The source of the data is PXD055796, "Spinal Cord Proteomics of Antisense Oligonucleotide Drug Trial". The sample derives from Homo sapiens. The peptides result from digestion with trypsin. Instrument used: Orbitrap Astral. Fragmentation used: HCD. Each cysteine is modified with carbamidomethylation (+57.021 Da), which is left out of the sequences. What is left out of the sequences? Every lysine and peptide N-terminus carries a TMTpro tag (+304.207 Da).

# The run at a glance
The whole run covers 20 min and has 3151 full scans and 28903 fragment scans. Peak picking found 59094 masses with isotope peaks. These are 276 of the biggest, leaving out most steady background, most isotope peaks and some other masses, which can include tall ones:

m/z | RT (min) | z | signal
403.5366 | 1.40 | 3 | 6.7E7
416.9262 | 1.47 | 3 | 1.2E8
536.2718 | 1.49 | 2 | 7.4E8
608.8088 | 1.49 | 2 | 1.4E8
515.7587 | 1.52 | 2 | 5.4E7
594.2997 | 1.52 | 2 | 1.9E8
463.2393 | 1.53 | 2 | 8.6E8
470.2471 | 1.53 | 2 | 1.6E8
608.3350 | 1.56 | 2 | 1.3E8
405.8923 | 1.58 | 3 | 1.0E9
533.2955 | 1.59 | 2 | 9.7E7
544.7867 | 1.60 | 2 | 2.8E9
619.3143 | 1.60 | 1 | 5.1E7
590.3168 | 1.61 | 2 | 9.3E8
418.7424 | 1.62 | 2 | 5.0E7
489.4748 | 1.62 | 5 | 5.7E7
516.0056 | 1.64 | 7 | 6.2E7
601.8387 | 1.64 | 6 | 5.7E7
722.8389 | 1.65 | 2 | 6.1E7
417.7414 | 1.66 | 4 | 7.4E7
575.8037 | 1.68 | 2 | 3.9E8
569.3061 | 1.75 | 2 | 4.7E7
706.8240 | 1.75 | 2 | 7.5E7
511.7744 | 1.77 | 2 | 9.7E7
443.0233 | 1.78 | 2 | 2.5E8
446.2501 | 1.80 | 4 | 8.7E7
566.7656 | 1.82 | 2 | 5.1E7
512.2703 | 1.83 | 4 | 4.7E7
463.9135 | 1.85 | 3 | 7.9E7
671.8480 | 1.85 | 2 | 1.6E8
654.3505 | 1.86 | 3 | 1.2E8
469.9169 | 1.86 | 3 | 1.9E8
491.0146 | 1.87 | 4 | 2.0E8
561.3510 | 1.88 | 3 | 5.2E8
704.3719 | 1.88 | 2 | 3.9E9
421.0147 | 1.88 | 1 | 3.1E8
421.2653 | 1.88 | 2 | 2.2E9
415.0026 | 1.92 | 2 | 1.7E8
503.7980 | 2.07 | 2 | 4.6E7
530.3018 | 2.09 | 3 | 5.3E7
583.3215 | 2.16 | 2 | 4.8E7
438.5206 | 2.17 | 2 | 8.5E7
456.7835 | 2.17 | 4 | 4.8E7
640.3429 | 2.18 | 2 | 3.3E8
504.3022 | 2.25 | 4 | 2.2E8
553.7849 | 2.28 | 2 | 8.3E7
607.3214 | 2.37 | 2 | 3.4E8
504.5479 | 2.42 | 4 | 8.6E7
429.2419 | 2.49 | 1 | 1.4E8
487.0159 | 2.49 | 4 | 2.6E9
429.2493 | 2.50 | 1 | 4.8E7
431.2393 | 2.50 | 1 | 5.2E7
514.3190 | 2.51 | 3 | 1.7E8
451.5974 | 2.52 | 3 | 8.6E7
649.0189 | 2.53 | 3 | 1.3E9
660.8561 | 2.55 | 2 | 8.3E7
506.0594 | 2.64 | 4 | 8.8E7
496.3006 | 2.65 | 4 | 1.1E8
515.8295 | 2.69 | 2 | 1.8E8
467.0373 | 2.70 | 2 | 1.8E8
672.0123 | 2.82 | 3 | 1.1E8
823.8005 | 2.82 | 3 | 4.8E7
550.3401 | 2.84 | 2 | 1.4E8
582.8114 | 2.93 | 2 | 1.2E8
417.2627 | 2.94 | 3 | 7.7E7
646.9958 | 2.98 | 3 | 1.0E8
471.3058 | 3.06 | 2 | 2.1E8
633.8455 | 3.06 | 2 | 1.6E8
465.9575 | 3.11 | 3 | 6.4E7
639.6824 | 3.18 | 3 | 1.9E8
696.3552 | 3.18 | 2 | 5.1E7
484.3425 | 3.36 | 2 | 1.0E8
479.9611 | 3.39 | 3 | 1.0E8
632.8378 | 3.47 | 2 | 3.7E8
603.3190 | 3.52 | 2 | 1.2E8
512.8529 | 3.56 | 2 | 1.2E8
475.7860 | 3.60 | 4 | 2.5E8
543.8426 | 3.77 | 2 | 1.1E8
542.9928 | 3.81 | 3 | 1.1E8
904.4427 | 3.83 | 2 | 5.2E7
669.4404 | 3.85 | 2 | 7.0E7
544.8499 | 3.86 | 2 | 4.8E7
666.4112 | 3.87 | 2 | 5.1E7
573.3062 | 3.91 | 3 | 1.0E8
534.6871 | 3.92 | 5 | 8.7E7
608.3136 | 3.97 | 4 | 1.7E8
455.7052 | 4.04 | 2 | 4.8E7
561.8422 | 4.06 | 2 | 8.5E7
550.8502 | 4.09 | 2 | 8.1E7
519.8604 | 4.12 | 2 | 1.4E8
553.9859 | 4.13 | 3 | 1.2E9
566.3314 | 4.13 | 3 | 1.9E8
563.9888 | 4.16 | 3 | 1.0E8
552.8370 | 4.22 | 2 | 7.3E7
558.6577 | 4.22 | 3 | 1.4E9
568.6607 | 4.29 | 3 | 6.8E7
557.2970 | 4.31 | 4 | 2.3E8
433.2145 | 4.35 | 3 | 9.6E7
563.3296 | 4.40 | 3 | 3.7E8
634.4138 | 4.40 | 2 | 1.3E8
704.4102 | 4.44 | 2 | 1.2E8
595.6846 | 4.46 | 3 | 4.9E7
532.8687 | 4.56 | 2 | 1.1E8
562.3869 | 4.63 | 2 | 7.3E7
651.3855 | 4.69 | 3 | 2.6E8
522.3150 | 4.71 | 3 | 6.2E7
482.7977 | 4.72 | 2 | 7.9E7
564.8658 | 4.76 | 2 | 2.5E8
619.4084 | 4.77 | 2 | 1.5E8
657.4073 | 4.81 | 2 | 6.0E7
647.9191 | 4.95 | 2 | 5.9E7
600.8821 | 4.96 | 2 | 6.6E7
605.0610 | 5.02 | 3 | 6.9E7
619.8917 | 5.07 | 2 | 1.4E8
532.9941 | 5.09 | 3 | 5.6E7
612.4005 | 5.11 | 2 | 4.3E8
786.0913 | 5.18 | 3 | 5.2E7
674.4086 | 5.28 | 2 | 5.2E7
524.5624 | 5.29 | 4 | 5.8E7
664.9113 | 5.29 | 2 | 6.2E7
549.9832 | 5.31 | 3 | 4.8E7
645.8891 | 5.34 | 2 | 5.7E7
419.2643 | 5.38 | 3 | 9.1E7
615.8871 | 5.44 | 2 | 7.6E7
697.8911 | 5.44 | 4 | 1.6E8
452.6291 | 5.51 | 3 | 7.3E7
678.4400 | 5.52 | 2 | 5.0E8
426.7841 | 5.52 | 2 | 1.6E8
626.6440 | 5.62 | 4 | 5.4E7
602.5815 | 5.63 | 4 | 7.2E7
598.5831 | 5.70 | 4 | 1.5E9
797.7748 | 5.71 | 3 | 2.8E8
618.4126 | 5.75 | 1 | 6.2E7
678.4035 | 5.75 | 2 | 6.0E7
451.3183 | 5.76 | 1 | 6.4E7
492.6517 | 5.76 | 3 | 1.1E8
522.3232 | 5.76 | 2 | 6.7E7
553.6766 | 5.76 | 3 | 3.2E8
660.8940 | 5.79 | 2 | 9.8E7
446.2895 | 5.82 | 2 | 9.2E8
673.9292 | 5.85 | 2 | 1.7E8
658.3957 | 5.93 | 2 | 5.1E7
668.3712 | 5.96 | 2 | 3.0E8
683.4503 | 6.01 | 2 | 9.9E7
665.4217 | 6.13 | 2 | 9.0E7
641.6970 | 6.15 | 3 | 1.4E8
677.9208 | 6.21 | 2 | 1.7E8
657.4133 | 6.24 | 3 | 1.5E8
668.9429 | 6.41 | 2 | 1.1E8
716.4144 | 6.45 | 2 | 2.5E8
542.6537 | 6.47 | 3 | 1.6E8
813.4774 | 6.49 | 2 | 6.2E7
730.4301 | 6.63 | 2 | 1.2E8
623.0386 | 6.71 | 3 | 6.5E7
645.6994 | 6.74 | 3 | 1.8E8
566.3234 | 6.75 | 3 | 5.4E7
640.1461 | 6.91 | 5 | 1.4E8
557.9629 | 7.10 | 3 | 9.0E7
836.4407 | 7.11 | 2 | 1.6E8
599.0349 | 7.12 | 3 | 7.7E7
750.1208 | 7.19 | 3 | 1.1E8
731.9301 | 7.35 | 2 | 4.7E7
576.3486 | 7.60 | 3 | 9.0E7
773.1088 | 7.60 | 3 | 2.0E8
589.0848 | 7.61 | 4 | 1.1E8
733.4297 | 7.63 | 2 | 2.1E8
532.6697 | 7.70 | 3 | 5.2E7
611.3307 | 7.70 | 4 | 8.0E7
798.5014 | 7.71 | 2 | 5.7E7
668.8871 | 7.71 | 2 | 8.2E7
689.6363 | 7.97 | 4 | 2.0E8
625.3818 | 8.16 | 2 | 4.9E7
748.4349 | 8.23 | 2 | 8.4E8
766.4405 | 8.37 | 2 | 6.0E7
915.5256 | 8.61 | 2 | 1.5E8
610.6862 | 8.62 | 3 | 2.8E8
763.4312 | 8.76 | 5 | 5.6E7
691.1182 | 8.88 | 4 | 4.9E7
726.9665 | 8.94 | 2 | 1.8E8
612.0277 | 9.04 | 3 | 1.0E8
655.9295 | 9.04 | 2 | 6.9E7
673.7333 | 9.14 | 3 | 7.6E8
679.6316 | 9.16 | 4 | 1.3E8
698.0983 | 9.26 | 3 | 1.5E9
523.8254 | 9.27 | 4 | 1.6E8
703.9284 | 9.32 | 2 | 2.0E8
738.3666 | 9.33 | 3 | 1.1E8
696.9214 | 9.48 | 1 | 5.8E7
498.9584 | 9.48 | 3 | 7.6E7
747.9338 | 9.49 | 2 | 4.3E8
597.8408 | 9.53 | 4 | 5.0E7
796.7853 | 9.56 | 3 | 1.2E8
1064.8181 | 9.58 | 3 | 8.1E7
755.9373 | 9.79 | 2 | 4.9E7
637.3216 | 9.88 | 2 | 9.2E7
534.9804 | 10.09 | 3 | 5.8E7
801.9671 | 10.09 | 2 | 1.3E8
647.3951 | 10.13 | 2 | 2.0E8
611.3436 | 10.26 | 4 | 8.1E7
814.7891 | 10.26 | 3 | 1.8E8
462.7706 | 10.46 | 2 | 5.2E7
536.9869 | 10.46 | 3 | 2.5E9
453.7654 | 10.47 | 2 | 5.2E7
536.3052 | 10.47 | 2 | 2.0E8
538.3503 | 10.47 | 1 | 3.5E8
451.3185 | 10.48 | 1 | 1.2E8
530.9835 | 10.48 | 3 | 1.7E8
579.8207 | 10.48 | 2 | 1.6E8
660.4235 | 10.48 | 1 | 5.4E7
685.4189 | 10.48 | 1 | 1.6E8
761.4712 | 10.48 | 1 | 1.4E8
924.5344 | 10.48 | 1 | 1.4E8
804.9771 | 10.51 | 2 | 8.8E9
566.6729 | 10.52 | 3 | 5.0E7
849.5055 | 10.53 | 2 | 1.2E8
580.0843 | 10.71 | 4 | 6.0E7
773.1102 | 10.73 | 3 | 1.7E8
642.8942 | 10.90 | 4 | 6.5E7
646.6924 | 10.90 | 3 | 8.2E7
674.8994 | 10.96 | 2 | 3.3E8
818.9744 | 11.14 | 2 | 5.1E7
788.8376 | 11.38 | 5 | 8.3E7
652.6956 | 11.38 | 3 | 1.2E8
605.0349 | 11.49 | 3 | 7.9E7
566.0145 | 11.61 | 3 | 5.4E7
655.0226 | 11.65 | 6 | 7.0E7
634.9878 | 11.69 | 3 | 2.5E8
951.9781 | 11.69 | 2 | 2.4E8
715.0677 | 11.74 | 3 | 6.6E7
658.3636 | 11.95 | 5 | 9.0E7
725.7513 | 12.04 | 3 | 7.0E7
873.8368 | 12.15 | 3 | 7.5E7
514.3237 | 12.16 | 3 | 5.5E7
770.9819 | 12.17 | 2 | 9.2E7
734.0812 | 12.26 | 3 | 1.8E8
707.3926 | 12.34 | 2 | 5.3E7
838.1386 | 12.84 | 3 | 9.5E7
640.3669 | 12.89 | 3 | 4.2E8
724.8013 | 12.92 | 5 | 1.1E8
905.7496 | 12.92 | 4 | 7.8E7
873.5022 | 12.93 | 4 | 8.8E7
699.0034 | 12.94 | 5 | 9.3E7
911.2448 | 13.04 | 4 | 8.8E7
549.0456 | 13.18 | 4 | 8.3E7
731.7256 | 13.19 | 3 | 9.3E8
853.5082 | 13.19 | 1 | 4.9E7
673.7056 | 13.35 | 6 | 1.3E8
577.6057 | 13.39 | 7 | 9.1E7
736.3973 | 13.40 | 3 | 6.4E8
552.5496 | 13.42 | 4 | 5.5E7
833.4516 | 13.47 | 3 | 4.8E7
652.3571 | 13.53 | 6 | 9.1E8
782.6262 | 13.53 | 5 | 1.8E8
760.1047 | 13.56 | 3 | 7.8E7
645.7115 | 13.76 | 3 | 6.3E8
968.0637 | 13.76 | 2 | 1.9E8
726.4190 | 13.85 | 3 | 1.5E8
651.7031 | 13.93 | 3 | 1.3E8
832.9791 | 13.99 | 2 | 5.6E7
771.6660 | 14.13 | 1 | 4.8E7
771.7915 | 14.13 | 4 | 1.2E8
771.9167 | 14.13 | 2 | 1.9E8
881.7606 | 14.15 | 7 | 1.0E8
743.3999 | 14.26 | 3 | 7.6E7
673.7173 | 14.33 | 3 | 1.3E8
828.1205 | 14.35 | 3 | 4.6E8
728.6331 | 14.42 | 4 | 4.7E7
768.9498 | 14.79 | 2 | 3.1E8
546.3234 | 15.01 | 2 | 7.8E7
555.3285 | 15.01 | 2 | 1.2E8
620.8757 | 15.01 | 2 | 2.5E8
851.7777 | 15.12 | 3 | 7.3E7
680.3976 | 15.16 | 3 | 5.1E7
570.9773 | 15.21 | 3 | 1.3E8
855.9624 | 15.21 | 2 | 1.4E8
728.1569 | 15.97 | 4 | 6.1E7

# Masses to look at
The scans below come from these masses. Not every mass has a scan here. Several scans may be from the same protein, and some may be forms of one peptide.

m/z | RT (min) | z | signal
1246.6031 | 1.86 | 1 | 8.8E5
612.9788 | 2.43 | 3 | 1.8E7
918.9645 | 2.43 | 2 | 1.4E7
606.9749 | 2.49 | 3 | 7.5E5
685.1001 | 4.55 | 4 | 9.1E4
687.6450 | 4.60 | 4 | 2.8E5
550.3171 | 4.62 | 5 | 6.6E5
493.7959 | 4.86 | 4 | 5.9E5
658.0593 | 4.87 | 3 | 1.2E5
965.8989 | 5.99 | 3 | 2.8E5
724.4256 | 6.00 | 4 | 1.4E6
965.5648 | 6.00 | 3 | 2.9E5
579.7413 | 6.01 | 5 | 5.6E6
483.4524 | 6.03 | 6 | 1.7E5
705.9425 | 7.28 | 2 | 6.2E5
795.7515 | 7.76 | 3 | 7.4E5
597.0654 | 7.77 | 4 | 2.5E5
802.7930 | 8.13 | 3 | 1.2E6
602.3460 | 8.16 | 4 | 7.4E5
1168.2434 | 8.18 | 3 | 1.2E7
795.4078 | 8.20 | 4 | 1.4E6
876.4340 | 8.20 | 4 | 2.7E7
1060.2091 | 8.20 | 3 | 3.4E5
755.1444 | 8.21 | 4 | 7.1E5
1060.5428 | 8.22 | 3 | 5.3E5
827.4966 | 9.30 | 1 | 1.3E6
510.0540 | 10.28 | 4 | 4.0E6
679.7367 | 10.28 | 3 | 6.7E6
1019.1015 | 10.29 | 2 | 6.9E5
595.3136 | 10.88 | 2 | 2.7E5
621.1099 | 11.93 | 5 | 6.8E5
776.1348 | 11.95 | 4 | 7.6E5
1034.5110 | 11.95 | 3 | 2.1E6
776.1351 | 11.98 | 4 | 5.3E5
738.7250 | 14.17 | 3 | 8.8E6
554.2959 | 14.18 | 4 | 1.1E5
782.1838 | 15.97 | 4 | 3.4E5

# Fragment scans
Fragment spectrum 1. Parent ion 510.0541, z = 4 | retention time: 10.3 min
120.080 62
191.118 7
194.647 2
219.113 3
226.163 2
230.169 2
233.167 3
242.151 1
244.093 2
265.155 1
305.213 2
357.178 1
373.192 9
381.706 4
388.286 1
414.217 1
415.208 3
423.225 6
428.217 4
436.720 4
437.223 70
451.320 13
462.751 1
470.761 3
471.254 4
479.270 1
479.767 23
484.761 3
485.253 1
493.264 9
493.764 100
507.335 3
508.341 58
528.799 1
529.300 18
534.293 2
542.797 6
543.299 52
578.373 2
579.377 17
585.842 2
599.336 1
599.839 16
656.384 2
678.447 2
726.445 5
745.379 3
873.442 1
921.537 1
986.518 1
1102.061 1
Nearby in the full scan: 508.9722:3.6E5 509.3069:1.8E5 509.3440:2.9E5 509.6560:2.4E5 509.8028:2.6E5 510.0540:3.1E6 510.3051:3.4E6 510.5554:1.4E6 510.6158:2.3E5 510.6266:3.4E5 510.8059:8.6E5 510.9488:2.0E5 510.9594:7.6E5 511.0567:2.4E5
Matched peaks:
120.080: Imm-F
191.118: internal-FA-CO
219.113: internal-FA
226.163: y1++
242.151: internal-QL
244.093: internal-DQ
265.155: b2++
305.213: tag ion
357.178: internal-DQL
373.192: b4++
428.217: b5-H2O++
437.223: b5++
451.320: y1
484.761: b6-H2O++
485.253: b6-NH3++
493.764: b6++
508.341: y2
529.300: b2
534.293: b7-H2O++
543.299: b7++
579.377: y3
599.839: b8++
656.384: b9++
726.445: y4
745.379: b4
873.442: b5
986.518: b6
Ranking:
1. SHTDQLVLIFAGK - 99%

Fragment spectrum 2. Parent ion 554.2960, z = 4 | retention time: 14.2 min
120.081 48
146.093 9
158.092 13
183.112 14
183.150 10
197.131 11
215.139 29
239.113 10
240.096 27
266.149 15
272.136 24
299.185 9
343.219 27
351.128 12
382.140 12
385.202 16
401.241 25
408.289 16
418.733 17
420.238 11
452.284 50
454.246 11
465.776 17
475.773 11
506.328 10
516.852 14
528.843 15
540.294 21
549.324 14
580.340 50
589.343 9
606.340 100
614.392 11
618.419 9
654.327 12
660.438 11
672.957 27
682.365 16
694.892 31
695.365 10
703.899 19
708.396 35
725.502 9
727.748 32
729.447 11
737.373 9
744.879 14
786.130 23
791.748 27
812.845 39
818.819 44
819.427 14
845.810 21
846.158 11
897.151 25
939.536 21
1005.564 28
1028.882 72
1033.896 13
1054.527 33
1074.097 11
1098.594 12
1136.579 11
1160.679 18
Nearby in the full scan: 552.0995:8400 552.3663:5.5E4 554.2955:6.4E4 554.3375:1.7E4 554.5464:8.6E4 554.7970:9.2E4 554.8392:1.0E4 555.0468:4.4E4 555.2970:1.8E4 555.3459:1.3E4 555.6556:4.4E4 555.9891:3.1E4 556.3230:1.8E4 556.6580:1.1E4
Matched peaks:
120.081: Imm-F
158.092: y1-NH3
272.136: y2-NH3
452.284: b1
549.324: y4
580.340: b2
606.340: y5
708.396: b3
737.373: y6
744.879: y13-H2O++
819.427: b4-NH3
1136.579: y10
Ranking:
1. FQQQLEQLSAMGFLNR - 90%

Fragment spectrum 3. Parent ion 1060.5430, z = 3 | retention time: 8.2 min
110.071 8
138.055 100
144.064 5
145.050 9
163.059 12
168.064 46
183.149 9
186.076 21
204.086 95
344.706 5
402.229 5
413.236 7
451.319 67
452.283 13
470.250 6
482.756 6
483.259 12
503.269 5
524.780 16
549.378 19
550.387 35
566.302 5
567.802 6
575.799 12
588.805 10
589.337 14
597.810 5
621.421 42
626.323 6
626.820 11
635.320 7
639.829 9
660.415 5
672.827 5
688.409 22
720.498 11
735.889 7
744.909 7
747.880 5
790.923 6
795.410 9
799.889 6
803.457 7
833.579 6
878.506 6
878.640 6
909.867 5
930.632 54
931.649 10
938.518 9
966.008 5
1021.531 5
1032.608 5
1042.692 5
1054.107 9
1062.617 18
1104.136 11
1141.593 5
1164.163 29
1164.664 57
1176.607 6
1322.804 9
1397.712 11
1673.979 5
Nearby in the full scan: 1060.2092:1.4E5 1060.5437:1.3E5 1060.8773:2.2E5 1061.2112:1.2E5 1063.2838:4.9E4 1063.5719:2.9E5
Matched peaks:
110.071: Imm-H
138.055: HexNAc fragment
144.064: HexNAc fragment
168.064: HexNAc-2H2O
186.076: HexNAc-H2O
204.086: HexNAc
344.706: b3++
451.319: y1
452.283: b1
483.259: b5++
524.780: b6-H2O++
550.387: y2
588.805: b7-H2O++
589.337: b2
597.810: b7++
621.421: y3
660.415: a3
688.409: b3
720.498: y4
833.579: y5
930.632: y6
1062.617: Y0++
1164.163: Y1++
1164.664: Y1++ isotope
1176.607: b7-H2O
1322.804: y9
Ranking:
1. FHVN(+1054.37)YTQPLVAVK as its M+1 isotope - 90%

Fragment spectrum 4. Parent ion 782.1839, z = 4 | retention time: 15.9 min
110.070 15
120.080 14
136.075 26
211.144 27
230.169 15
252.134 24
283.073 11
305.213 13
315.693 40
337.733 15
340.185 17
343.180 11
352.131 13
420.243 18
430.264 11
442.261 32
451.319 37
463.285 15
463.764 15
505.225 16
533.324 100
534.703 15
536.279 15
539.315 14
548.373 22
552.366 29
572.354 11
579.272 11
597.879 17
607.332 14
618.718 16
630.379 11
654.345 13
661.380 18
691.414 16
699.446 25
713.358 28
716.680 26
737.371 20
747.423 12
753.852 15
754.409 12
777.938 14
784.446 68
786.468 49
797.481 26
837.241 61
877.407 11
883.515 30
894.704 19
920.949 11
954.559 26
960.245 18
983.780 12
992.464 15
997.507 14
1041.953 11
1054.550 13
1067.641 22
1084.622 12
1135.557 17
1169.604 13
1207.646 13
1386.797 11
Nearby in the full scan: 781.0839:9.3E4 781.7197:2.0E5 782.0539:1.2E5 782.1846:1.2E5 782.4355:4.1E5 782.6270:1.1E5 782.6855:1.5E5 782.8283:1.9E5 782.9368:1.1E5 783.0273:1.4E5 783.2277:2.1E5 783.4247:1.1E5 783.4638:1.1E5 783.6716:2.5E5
Matched peaks:
120.080: Imm-F
252.134: internal-PPG
305.213: tag ion
340.185: internal-PLE
420.243: b1
451.319: y1
533.324: b2
552.366: y2
630.379: b3
654.345: internal-PLESNL
784.446: b5
786.468: y4
883.515: b6
954.559: b7
1067.641: b8
Ranking:
1. DLPPGVALPLESNLAFMNGVSFTK - 90%

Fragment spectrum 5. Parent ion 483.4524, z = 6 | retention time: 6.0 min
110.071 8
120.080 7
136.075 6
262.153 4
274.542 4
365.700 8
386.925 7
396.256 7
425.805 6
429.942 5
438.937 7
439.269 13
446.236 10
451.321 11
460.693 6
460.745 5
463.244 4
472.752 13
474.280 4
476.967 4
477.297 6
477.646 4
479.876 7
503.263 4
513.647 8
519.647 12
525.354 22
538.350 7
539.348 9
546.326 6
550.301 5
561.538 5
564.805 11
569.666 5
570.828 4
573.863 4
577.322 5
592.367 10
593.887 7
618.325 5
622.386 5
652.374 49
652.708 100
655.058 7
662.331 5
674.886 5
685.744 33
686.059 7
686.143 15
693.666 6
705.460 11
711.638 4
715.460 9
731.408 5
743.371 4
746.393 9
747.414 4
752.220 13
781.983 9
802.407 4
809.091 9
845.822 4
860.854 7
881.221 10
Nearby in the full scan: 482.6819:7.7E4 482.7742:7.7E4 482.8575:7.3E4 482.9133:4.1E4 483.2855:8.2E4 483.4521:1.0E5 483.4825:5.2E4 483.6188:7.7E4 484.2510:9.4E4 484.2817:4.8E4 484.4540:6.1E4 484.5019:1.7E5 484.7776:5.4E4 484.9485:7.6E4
Matched peaks:
110.071: Imm-H
262.153: y2
365.700: y6++
396.256: b6+++
425.805: b2++
439.269: b7+++
446.236: y4
472.752: y8++
476.967: b8+++
477.297: b8+++ isotope
519.647: b9+++
525.354: b5++
564.805: y10++
593.887: b6++
Ranking:
1. KLAAGHELQPLAIVDQRPSSR as its M+1 isotope - 99%

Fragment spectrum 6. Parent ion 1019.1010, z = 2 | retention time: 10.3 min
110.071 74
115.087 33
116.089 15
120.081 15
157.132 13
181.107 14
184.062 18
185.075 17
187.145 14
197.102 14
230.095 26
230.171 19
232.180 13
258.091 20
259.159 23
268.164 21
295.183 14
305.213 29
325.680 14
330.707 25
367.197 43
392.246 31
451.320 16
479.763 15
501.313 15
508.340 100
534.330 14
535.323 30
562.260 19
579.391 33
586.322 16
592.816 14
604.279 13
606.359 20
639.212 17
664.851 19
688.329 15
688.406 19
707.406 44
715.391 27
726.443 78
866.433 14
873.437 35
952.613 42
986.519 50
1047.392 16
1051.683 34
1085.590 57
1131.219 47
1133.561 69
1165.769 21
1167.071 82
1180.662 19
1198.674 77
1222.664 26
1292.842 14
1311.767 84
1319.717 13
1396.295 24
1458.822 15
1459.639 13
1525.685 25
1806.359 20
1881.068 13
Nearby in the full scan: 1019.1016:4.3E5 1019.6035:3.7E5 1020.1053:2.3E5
Same neutral mass as scan 1, in a different charge state and at about the same time. Recurring here: that scan's b5, b6, y1, y2 and y4.
Matched peaks:
110.071: Imm-H
120.081: Imm-F
305.213: tag ion
392.246: b1
451.320: y1
501.313: a2
508.340: y2
726.443: y4
873.437: b5
952.613: y6
986.519: b6
1051.683: y7
1085.590: b7
1180.662: b8-H2O
1198.674: b8
1311.767: b9
1458.822: b10
Ranking:
1. SHTDQLVLIFAGK - 99%

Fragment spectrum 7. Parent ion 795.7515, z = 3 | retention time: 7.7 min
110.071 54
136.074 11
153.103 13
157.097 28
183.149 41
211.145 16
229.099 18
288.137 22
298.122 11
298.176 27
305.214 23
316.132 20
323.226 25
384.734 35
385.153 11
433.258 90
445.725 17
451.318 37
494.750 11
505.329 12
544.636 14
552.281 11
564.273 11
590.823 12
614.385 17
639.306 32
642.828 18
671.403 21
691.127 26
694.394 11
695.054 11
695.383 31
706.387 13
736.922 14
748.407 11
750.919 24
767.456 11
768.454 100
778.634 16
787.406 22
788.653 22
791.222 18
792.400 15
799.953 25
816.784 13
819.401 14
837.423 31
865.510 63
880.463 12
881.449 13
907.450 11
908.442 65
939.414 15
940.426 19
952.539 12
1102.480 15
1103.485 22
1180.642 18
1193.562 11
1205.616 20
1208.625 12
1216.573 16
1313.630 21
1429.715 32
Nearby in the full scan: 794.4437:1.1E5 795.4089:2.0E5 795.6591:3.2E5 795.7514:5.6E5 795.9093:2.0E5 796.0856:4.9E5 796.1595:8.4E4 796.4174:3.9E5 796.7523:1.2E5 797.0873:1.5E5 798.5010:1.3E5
Matched peaks:
136.074: Imm-Y
183.149: internal-PL-CO
211.145: internal-PL
229.099: internal-PM
298.122: internal-SPM-H2O
298.176: internal-PLS
305.214: tag ion
316.132: internal-SPM
384.734: y4++
433.258: y5++
451.318: y1
552.281: b2
590.823: y8++
614.385: y2
639.306: b3
671.403: y3
768.454: y4
819.401: b5-H2O
837.423: b5
865.510: y5
908.442: b6
952.539: y6
1180.642: y8
1205.616: b9
Ranking:
1. CSSPTAPLSPMSPPGYK - 99%

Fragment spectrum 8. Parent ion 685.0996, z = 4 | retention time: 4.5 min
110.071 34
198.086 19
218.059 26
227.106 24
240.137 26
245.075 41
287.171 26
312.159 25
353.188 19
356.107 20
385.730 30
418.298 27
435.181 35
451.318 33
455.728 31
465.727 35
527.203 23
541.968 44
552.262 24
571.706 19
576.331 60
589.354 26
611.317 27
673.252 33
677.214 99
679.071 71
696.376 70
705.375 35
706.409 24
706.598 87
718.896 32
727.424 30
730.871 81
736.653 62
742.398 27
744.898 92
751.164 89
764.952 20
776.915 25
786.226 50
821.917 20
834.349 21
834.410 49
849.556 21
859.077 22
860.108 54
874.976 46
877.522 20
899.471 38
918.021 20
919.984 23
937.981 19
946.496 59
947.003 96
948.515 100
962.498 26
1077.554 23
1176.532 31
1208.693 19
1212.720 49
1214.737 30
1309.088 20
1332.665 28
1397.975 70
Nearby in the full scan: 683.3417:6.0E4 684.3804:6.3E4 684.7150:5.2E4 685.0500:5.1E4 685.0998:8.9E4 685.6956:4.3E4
Matched peaks:
576.331: b3
696.376: y9++
705.375: b4
744.898: y10++
834.410: b5
Ranking:
1. GDVEEDEAVPDSEQDIKPR as its M+1 isotope - 60%

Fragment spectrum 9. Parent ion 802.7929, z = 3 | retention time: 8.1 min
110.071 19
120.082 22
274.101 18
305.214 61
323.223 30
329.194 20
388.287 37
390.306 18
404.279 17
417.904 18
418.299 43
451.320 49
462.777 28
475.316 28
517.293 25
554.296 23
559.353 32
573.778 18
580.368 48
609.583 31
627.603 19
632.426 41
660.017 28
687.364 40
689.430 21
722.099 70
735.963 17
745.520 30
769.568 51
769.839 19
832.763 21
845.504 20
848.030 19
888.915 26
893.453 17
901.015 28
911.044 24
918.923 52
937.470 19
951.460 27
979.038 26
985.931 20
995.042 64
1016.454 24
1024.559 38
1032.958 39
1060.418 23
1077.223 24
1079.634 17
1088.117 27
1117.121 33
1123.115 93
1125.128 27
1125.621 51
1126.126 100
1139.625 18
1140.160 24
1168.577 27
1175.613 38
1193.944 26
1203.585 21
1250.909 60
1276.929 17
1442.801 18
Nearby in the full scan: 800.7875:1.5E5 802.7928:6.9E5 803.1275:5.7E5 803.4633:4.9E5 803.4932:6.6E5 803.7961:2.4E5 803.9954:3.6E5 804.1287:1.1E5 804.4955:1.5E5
Matched peaks:
305.214: tag ion
390.306: a1
418.299: b1
451.320: y1
580.368: y2
632.426: b3
745.520: b4
995.042: y14++
Ranking:
1. LTLLTCQVRPNPEEK - 90%

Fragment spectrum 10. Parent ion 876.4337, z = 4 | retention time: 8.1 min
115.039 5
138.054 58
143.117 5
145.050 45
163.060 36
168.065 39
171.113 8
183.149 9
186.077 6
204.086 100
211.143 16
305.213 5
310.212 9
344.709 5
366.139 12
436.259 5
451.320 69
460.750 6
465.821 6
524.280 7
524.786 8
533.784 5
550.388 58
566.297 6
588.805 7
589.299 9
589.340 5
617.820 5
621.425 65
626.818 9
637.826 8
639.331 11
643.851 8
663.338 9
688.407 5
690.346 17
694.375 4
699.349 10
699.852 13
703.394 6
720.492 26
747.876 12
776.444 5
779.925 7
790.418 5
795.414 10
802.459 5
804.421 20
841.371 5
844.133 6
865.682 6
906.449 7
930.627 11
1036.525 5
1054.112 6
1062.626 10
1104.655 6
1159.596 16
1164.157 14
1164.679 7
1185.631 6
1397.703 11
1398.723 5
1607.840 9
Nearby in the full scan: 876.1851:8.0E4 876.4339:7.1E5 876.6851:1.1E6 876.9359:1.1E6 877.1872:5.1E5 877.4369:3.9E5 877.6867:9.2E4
Matched peaks:
138.054: HexNAc fragment
143.117: internal-VA-CO
168.065: HexNAc-2H2O
171.113: internal-VA
183.149: internal-PL-CO
186.077: HexNAc-H2O
204.086: HexNAc
211.143: internal-PL
305.213: tag ion
310.212: internal-PLV
344.709: b3++
366.139: HexHexNAc
451.320: y1
465.821: y6++
524.786: b6-H2O++
533.784: b6++
550.388: y2
588.805: b7-H2O++
589.299: b7-NH3++
589.340: b2
621.425: y3
637.826: b8-NH3++
688.407: b3
694.375: b9-NH3++
720.492: y4
776.444: Y1+++
802.459: b4
844.133: Y2+++
930.627: y6
1062.626: Y0++
1164.157: Y1++
Ranking:
1. FHVN(+1378.48)YTQPLVAVK - 90%

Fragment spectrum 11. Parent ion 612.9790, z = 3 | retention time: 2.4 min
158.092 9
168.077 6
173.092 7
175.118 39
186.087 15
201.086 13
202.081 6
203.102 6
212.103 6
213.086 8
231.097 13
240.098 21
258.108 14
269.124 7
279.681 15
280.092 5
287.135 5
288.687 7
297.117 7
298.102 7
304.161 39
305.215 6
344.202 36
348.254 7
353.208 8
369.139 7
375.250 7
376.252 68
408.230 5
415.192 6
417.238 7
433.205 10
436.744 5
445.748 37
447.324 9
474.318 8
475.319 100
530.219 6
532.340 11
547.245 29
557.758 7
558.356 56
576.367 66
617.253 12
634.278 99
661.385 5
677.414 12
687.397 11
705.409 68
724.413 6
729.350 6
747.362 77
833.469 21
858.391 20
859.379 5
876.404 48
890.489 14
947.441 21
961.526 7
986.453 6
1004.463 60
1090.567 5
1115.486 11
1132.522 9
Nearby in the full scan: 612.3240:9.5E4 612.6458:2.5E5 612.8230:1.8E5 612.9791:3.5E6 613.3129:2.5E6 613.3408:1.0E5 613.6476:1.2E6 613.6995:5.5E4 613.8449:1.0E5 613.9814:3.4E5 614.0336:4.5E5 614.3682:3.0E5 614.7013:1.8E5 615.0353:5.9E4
Matched peaks:
158.092: y1-NH3
173.092: internal-AE-CO
175.118: y1
186.087: internal-QG
201.086: internal-AE
202.081: internal-SN
203.102: internal-TE-CO
213.086: internal-TE-H2O
231.097: internal-TE
240.098: internal-EQ-H2O
258.108: internal-EQ
287.135: y2-NH3
304.161: y2
305.215: tag ion
348.254: a1
376.252: b1
415.192: y3-H2O
433.205: y3
447.324: a2
475.319: b2
530.219: y4-NH3
547.245: y4
557.758: y10-H2O++
558.356: b3-H2O
576.367: b3
617.253: y5-NH3
634.278: y5
677.414: a4
687.397: b4-H2O
705.409: b4
729.350: y6-H2O
747.362: y6
833.469: b5
858.391: y7-H2O
859.379: y7-NH3
876.404: y7
890.489: b6
947.441: y8
961.526: b7
986.453: y9-H2O
1004.463: y9
1090.567: b8
1115.486: y10-NH3
1132.522: y10
Ranking:
1. AVTEQGAELSNEER - 99%

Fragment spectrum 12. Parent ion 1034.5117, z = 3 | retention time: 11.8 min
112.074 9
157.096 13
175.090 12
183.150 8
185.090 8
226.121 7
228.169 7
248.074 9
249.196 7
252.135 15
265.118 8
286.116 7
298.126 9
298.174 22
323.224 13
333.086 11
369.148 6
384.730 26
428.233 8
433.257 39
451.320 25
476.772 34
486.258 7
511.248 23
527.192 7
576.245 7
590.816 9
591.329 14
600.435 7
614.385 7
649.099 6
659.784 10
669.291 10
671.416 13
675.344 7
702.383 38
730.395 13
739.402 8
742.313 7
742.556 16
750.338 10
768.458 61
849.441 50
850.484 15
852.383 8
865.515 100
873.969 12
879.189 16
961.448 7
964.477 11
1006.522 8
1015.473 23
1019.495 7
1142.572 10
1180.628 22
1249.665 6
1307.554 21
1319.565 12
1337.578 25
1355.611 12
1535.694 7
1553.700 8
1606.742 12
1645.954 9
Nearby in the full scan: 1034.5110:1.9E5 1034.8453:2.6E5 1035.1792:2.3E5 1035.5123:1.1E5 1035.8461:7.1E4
Against scan 7, this peptide measures about 716.28 Da heavier. The peaks in common include that scan's y2, y3, y4, y4++, y5, y5++, y8 and y8++. Shifted by that mass: scan 7's b3 to 1355.611 (b9 here), b5 to 1553.700 (b11 here).
Matched peaks:
157.096: internal-SP-CO
185.090: internal-SP
252.135: internal-PPG
298.174: internal-PLS
333.086: internal-N(+0.98)GC
384.730: y4++
433.257: y5++
451.320: y1
476.772: y6++
590.816: y8++
614.385: y2
671.416: y3
702.383: b3
730.395: y11-H2O++
739.402: y11++
768.458: y4
849.441: b4
865.515: y5
873.969: y14++
964.477: b5
1180.628: y8
1249.665: y9-H2O
1337.578: b9-H2O
1355.611: b9
1535.694: b11-H2O
1553.700: b11
1606.742: b12-H2O
Ranking:
1. YAYFN(+0.98)GCSSPTAPLSPMSPPGYK - 99%

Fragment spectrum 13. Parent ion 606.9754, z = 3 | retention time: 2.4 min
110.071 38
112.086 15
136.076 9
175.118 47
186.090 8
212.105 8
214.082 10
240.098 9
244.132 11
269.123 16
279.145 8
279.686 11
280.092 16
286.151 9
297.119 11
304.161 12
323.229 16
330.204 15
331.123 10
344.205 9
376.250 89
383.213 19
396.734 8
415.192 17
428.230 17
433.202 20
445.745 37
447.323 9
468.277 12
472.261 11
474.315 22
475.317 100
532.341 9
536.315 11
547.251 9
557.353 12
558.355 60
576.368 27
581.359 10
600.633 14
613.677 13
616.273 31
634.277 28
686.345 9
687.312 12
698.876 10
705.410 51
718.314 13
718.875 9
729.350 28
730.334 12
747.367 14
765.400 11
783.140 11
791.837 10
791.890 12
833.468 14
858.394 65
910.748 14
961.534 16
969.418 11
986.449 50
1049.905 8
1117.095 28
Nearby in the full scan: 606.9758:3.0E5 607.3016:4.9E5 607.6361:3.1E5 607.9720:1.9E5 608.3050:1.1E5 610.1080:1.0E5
Against scan 11, the neutral mass is about 18.01 Da lighter. Recurring here: that scan's b5, b7, y1, y2, y3, y4, y5 and y6. Shifted by that mass: scan 11's y7 to 858.394, y9 to 986.449.
Matched peaks:
112.086: Imm-R-NH3
175.118: y1
240.098: internal-GAE(-18.01)
286.151: y2-H2O
304.161: y2
331.123: internal-SNE
376.250: b1
415.192: y3-H2O
433.202: y3
447.323: a2
475.317: b2
547.251: y4
558.355: b3-H2O
576.368: b3
616.273: y5-H2O
634.277: y5
705.410: b4
729.350: y6-H2O
730.334: y6-NH3
747.367: y6
833.468: b5
858.394: y7
961.534: b7
969.418: y9-NH3
986.449: y9
Ranking:
1. AVTEQGAE(-18.01)LSNEER - 75%
2. AVTEQGAELS(-18.01)NEER - 10%
The site of the modification is ambiguous.

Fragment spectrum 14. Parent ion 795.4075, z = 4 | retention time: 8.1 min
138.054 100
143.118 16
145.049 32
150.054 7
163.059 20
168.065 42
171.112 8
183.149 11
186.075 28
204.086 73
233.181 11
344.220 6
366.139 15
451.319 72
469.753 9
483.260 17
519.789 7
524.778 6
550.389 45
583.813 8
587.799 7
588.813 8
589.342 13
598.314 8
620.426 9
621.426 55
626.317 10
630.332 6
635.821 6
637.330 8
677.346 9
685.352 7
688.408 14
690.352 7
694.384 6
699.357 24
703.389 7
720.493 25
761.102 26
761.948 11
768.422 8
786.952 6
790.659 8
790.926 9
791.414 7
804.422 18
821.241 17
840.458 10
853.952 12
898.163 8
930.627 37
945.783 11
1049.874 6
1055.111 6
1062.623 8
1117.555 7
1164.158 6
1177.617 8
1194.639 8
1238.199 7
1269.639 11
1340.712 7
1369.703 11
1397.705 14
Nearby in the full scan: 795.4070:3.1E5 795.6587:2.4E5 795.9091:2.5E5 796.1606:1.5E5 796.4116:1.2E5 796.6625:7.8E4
Matched peaks:
138.054: HexNAc fragment
143.118: internal-VA-CO
168.065: HexNAc-2H2O
171.112: internal-VA
186.075: HexNAc-H2O
204.086: HexNAc
366.139: HexHexNAc
451.319: y1
483.260: b5++
524.778: b6-H2O++
550.389: y2
588.813: b7-H2O++
589.342: b2
621.426: y3
637.330: b8-H2O++
688.408: b3
720.493: y4
898.163: Y3+++
930.627: y6
1062.623: Y0++
1164.158: Y1++
Ranking:
1. FHVN(+1054.37)YTQPLVAVK - 90%

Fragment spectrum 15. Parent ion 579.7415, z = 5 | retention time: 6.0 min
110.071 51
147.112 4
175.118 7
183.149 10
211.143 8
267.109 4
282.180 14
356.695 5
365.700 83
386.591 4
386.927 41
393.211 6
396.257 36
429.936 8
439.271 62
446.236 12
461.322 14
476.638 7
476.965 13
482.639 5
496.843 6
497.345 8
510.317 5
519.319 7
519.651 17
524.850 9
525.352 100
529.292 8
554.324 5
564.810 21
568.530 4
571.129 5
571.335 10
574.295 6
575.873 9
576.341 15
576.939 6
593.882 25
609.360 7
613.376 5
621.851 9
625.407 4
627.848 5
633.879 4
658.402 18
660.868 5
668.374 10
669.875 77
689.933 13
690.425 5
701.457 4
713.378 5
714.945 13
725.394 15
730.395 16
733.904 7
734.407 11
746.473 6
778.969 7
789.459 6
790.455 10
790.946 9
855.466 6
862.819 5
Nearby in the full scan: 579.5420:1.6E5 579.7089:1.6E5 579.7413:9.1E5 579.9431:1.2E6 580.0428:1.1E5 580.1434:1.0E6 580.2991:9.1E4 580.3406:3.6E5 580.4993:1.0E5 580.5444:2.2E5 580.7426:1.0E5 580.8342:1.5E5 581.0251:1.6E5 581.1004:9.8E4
Matched peaks:
110.071: Imm-H
175.118: y1
183.149: internal-PL-CO
211.143: internal-PL
267.109: internal-HE
282.180: internal-PLA
356.695: y6-H2O++
365.700: y6++
396.257: b6+++
439.271: b7+++
446.236: y4
461.322: b3++
476.965: b8+++
496.843: b4++
497.345: b4++ isotope
519.651: b9+++
525.352: b5++
529.292: y9++
564.810: y10++
576.341: p-NH3^5
593.882: b6++
609.360: internal-PLAIVD
613.376: b12+++
658.402: b7++
660.868: y12-H2O++
669.875: y12++
714.945: b8++
725.394: y13-NH3++
730.395: y6
733.904: y13++
734.407: y13++ isotope
778.969: b9++
790.455: y14++
Ranking:
1. KLAAGHELQPLAIVDQRPSSR - 99%

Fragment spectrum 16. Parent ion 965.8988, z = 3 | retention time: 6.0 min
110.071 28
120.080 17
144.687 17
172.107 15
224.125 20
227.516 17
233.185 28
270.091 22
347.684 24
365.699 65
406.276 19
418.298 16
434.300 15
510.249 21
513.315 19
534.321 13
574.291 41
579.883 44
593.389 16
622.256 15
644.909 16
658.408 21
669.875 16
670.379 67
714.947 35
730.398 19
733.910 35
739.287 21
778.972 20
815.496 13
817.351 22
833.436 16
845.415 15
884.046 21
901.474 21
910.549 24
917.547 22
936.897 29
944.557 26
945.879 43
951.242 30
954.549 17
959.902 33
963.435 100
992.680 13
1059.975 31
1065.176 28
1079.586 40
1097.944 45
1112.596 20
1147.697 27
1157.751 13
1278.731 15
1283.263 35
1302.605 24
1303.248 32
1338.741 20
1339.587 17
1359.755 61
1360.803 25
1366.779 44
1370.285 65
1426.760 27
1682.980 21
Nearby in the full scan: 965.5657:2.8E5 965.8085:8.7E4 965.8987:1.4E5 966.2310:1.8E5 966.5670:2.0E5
Matched peaks:
110.071: Imm-H
365.699: y6++
658.408: b7++
669.875: y12++
670.379: y12++ isotope
714.947: b8++
730.398: y6
733.910: y13++
778.972: b9++
845.415: y7
884.046: b11++
910.549: b12-H2O++
959.902: p-NH3+++
992.680: b4
1079.586: y20++
1338.741: y12
1360.803: b20++
Ranking:
1. KLAAGHELQPLAIVDQRPSSR as its M+1 isotope - 80%

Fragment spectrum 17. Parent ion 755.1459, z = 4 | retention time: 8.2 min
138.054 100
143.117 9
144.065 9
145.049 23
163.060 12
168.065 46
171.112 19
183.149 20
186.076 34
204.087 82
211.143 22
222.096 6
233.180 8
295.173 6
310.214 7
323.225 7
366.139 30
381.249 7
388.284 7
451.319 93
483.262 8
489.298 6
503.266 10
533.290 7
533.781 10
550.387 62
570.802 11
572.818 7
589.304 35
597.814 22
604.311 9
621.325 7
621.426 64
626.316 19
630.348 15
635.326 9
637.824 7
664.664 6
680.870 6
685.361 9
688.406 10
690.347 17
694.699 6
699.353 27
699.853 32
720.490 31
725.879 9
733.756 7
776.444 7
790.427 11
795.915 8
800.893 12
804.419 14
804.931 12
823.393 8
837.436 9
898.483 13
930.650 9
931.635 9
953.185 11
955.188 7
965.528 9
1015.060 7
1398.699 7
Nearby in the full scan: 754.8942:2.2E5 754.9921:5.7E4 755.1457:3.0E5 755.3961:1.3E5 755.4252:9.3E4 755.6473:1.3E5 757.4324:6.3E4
Matched peaks: no ion series assigned
Ranking: unknown

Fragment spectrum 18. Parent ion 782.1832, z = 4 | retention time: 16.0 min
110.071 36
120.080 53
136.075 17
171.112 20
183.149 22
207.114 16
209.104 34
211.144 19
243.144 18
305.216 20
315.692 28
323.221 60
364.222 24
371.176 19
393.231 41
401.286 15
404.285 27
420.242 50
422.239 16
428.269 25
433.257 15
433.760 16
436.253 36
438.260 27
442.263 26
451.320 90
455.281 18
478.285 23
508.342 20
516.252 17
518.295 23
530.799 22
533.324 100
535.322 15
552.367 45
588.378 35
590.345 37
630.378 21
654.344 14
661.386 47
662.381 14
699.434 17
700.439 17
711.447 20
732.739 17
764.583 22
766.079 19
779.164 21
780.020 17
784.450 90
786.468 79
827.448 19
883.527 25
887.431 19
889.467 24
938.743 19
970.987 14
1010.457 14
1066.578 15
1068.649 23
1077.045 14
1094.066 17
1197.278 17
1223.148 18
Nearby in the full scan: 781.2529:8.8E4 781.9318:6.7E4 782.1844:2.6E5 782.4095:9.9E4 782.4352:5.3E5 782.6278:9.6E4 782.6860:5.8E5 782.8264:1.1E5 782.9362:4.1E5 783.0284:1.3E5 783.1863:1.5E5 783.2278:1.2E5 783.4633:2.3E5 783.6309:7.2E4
Same precursor as scan 4 and at about the same time. The peaks in common include scan 4's b1, b2, b3, b5, b6, y1, y2 and y4.
Matched peaks:
120.080: Imm-F
305.216: tag ion
420.242: b1
422.239: internal-PPGVA
451.320: y1
533.324: b2
535.322: internal-PPGVAL
552.367: y2
630.378: b3
654.344: internal-PLESNL
699.434: y3
784.450: b5
786.468: y4
883.527: b6
Ranking:
1. DLPPGVALPLESNLAFMNGVSFTK - 90%

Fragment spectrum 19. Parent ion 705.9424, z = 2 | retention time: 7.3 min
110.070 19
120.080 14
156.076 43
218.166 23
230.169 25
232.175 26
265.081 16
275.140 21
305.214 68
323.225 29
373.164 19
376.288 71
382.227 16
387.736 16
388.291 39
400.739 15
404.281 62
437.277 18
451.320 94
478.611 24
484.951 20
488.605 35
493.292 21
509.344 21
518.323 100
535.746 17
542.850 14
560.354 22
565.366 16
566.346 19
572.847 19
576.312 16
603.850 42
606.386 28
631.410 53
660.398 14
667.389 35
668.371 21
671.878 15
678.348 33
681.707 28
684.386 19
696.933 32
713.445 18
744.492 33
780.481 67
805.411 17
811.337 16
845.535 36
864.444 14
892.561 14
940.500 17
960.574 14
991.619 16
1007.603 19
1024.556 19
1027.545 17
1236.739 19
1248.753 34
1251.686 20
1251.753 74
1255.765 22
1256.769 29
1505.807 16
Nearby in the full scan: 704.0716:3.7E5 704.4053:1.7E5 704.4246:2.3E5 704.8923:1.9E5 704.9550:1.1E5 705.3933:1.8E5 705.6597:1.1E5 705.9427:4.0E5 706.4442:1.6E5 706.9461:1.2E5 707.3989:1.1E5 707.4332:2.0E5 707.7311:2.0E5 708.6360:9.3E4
Matched peaks:
305.214: tag ion
376.288: a1
382.227: y4-NH3++
404.281: b1
451.320: y1
518.323: b2
566.346: y2
631.410: b3
667.389: y3
696.933: p-H2O++
744.492: b4
780.481: y4
845.535: b5
960.574: b6
1007.603: y6
Ranking:
1. VNILTDK - 98%

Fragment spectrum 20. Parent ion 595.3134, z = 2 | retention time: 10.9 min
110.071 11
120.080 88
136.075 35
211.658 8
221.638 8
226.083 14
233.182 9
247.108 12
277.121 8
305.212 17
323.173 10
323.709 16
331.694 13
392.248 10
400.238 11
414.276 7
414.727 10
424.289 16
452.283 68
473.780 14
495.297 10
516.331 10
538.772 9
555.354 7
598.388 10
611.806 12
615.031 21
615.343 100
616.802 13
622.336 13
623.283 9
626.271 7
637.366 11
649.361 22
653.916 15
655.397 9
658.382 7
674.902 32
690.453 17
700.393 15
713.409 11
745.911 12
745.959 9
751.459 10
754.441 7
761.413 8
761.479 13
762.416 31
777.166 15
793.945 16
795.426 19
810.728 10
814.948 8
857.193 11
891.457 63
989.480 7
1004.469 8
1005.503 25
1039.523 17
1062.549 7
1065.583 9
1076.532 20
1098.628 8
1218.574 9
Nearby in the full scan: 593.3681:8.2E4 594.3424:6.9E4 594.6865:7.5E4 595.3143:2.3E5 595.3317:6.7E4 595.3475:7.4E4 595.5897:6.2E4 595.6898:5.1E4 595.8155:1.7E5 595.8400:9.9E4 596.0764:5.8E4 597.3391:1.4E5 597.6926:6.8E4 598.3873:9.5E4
Matched peaks: no ion series assigned
Ranking: unidentified

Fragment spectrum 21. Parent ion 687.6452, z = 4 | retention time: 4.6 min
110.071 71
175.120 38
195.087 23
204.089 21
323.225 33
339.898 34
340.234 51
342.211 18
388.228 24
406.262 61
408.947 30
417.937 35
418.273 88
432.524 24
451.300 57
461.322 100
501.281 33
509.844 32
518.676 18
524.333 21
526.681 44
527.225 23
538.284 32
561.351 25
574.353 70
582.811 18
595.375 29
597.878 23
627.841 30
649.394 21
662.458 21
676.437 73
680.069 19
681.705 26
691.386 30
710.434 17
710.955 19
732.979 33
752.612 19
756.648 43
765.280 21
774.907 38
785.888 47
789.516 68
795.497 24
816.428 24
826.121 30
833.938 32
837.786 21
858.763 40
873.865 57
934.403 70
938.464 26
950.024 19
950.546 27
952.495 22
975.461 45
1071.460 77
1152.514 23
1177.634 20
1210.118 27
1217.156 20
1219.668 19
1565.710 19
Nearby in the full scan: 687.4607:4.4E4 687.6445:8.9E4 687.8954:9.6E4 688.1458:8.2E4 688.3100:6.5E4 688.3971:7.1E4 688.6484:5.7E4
Matched peaks:
110.071: Imm-H
175.120: y1
418.273: b6+++
451.300: b7+++
461.322: b3++
509.844: b4++
526.681: b9+++
527.225: y9-H2O++
676.437: b7++
732.979: b8++
789.516: b9++
934.403: y8
1071.460: y9
1152.514: y10-H2O
Ranking:
1. ALKPPHVILVHGEQNEMAR - 99%

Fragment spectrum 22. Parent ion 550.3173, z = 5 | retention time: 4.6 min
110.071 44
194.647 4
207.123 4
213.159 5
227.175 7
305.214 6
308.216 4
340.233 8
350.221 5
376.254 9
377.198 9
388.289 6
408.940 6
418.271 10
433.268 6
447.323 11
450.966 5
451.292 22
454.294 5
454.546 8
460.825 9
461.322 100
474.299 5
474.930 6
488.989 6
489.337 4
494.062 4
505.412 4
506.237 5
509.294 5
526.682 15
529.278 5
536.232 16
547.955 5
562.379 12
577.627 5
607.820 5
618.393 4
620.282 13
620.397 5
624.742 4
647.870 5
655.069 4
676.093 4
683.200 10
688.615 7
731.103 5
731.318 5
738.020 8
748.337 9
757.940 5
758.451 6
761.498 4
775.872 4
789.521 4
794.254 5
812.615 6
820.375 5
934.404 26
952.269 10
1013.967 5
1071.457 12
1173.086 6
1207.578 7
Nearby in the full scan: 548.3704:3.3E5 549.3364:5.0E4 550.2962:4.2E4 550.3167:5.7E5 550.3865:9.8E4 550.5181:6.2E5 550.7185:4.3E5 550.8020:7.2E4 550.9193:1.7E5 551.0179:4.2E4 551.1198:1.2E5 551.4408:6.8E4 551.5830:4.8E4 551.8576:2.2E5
Same neutral mass as scan 21, in a different charge state and at about the same time. Recurring here: scan 21's b3++, b6+++, b7+++, b9++, b9+++, y8 and y9.
Matched peaks:
110.071: Imm-H
213.159: internal-VI
227.175: internal-IL
305.214: tag ion
376.254: b1
377.198: y3
418.271: b6+++
451.292: b7+++
461.322: b3++
488.989: b8+++
489.337: b2
506.237: y4
526.682: b9+++
536.232: y9++
618.393: b6-NH3++
620.282: y5
731.318: y6-NH3
748.337: y6
789.521: b9++
934.404: y8
1071.457: y9
Ranking:
1. ALKPPHVILVHGEQNEMAR - 99%

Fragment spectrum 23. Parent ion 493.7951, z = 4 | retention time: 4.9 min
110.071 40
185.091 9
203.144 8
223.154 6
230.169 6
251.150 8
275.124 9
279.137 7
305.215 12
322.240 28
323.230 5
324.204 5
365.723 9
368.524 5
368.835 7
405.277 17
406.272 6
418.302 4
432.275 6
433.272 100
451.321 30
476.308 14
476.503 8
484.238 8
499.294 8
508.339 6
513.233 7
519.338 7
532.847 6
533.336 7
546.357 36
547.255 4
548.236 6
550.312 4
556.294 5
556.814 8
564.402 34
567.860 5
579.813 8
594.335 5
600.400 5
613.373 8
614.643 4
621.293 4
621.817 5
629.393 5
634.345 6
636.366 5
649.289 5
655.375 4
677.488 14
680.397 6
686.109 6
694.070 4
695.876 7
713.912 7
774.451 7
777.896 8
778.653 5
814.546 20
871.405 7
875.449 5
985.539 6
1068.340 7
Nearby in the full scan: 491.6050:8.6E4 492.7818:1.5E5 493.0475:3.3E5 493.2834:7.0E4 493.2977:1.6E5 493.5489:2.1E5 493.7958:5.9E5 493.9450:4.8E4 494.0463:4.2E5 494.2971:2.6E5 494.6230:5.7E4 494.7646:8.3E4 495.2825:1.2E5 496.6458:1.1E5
Matched peaks:
110.071: Imm-H
223.154: internal-IH-CO
251.150: internal-IH
275.124: internal-HH
305.215: tag ion
405.277: a1
433.272: b1
451.321: y1
476.308: y5++
532.847: y6++
546.357: b2
548.236: internal-CIHH
564.402: y2
579.813: b7++
629.393: b3-H2O
677.488: y3
695.876: b9-H2O++
713.912: y9++
814.546: y4
Ranking:
1. QLTTCIHHIIK - 99%

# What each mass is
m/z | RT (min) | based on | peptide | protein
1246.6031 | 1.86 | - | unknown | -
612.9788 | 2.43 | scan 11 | AVTEQGAELSNEER | YWHAQ
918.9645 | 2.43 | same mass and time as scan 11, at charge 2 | AVTEQGAELSNEER | YWHAQ
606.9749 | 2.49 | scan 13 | AVTEQGAE(-18.01)LSNEER (site uncertain) | YWHAQ
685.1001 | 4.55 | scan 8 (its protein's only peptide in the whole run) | GDVEEDEAVPDSEQDIKPR as its M+1 isotope (uncertain) | TNPO2, if the peptide is right (rests on one peptide)
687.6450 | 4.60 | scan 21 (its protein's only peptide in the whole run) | ALKPPHVILVHGEQNEMAR | CPSF3 (rests on one peptide)
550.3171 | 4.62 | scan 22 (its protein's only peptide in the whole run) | ALKPPHVILVHGEQNEMAR | CPSF3 (rests on one peptide)
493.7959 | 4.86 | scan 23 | QLTTCIHHIIK | IPO7
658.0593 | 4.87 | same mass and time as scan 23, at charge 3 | QLTTCIHHIIK | IPO7
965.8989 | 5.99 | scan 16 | KLAAGHELQPLAIVDQRPSSR as its M+1 isotope (uncertain) | GJA1, if the peptide is right
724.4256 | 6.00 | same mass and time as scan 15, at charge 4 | KLAAGHELQPLAIVDQRPSSR | GJA1
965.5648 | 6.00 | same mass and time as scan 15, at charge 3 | KLAAGHELQPLAIVDQRPSSR | GJA1
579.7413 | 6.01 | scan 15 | KLAAGHELQPLAIVDQRPSSR | GJA1
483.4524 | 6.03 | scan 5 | KLAAGHELQPLAIVDQRPSSR as its M+1 isotope | GJA1
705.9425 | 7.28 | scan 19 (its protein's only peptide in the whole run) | VNILTDK | SPTA1 (rests on one peptide)
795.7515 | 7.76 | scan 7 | CSSPTAPLSPMSPPGYK | GJA1
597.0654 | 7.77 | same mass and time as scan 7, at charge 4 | CSSPTAPLSPMSPPGYK | GJA1
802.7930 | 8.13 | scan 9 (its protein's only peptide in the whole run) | LTLLTCQVRPNPEEK | ASAP3 (rests on one peptide)
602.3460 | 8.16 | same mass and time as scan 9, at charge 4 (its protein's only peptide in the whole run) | LTLLTCQVRPNPEEK | ASAP3 (rests on one peptide)
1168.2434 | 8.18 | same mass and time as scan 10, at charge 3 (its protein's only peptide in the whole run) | FHVN(+1378.48)YTQPLVAVK | ATP1B2 (rests on one peptide)
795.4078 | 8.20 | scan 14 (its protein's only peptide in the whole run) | FHVN(+1054.37)YTQPLVAVK | ATP1B2 (rests on one peptide)
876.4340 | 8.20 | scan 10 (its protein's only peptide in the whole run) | FHVN(+1378.48)YTQPLVAVK | ATP1B2 (rests on one peptide)
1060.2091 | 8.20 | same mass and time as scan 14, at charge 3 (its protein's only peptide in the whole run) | FHVN(+1054.37)YTQPLVAVK | ATP1B2 (rests on one peptide)
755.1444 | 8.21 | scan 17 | unknown | -
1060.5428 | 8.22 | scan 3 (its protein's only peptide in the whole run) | FHVN(+1054.37)YTQPLVAVK as its M+1 isotope | ATP1B2 (rests on one peptide)
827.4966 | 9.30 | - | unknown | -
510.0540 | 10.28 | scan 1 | SHTDQLVLIFAGK | UBQLN1
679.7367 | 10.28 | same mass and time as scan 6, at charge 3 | SHTDQLVLIFAGK | UBQLN1
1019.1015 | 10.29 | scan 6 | SHTDQLVLIFAGK | UBQLN1
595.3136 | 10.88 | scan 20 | unknown | -
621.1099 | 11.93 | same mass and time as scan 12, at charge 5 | YAYFN(+0.98)GCSSPTAPLSPMSPPGYK | GJA1
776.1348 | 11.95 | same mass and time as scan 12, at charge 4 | YAYFN(+0.98)GCSSPTAPLSPMSPPGYK | GJA1
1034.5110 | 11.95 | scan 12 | YAYFN(+0.98)GCSSPTAPLSPMSPPGYK | GJA1
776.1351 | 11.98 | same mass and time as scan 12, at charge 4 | YAYFN(+0.98)GCSSPTAPLSPMSPPGYK | GJA1
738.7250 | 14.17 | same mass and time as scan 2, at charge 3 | FQQQLEQLSAMGFLNR | UBQLN1
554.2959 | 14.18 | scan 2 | FQQQLEQLSAMGFLNR | UBQLN1
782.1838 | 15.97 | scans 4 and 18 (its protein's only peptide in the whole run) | DLPPGVALPLESNLAFMNGVSFTK | IBA57 (rests on one peptide)

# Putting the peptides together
- Scans 1, 2 and 6: 2 peptides of Ubiquilin-1 (UBQLN1, Q9UMX0). These scans cover residues 71-83 and 547-562 of its 589 residues.
- Scans 5, 7, 12 and 15: 3 peptides of Gap junction alpha-1 protein (GJA1, P17302). These scans cover residues 265-287 and 346-366 of its 382 residues. Scan 16 may belong here too.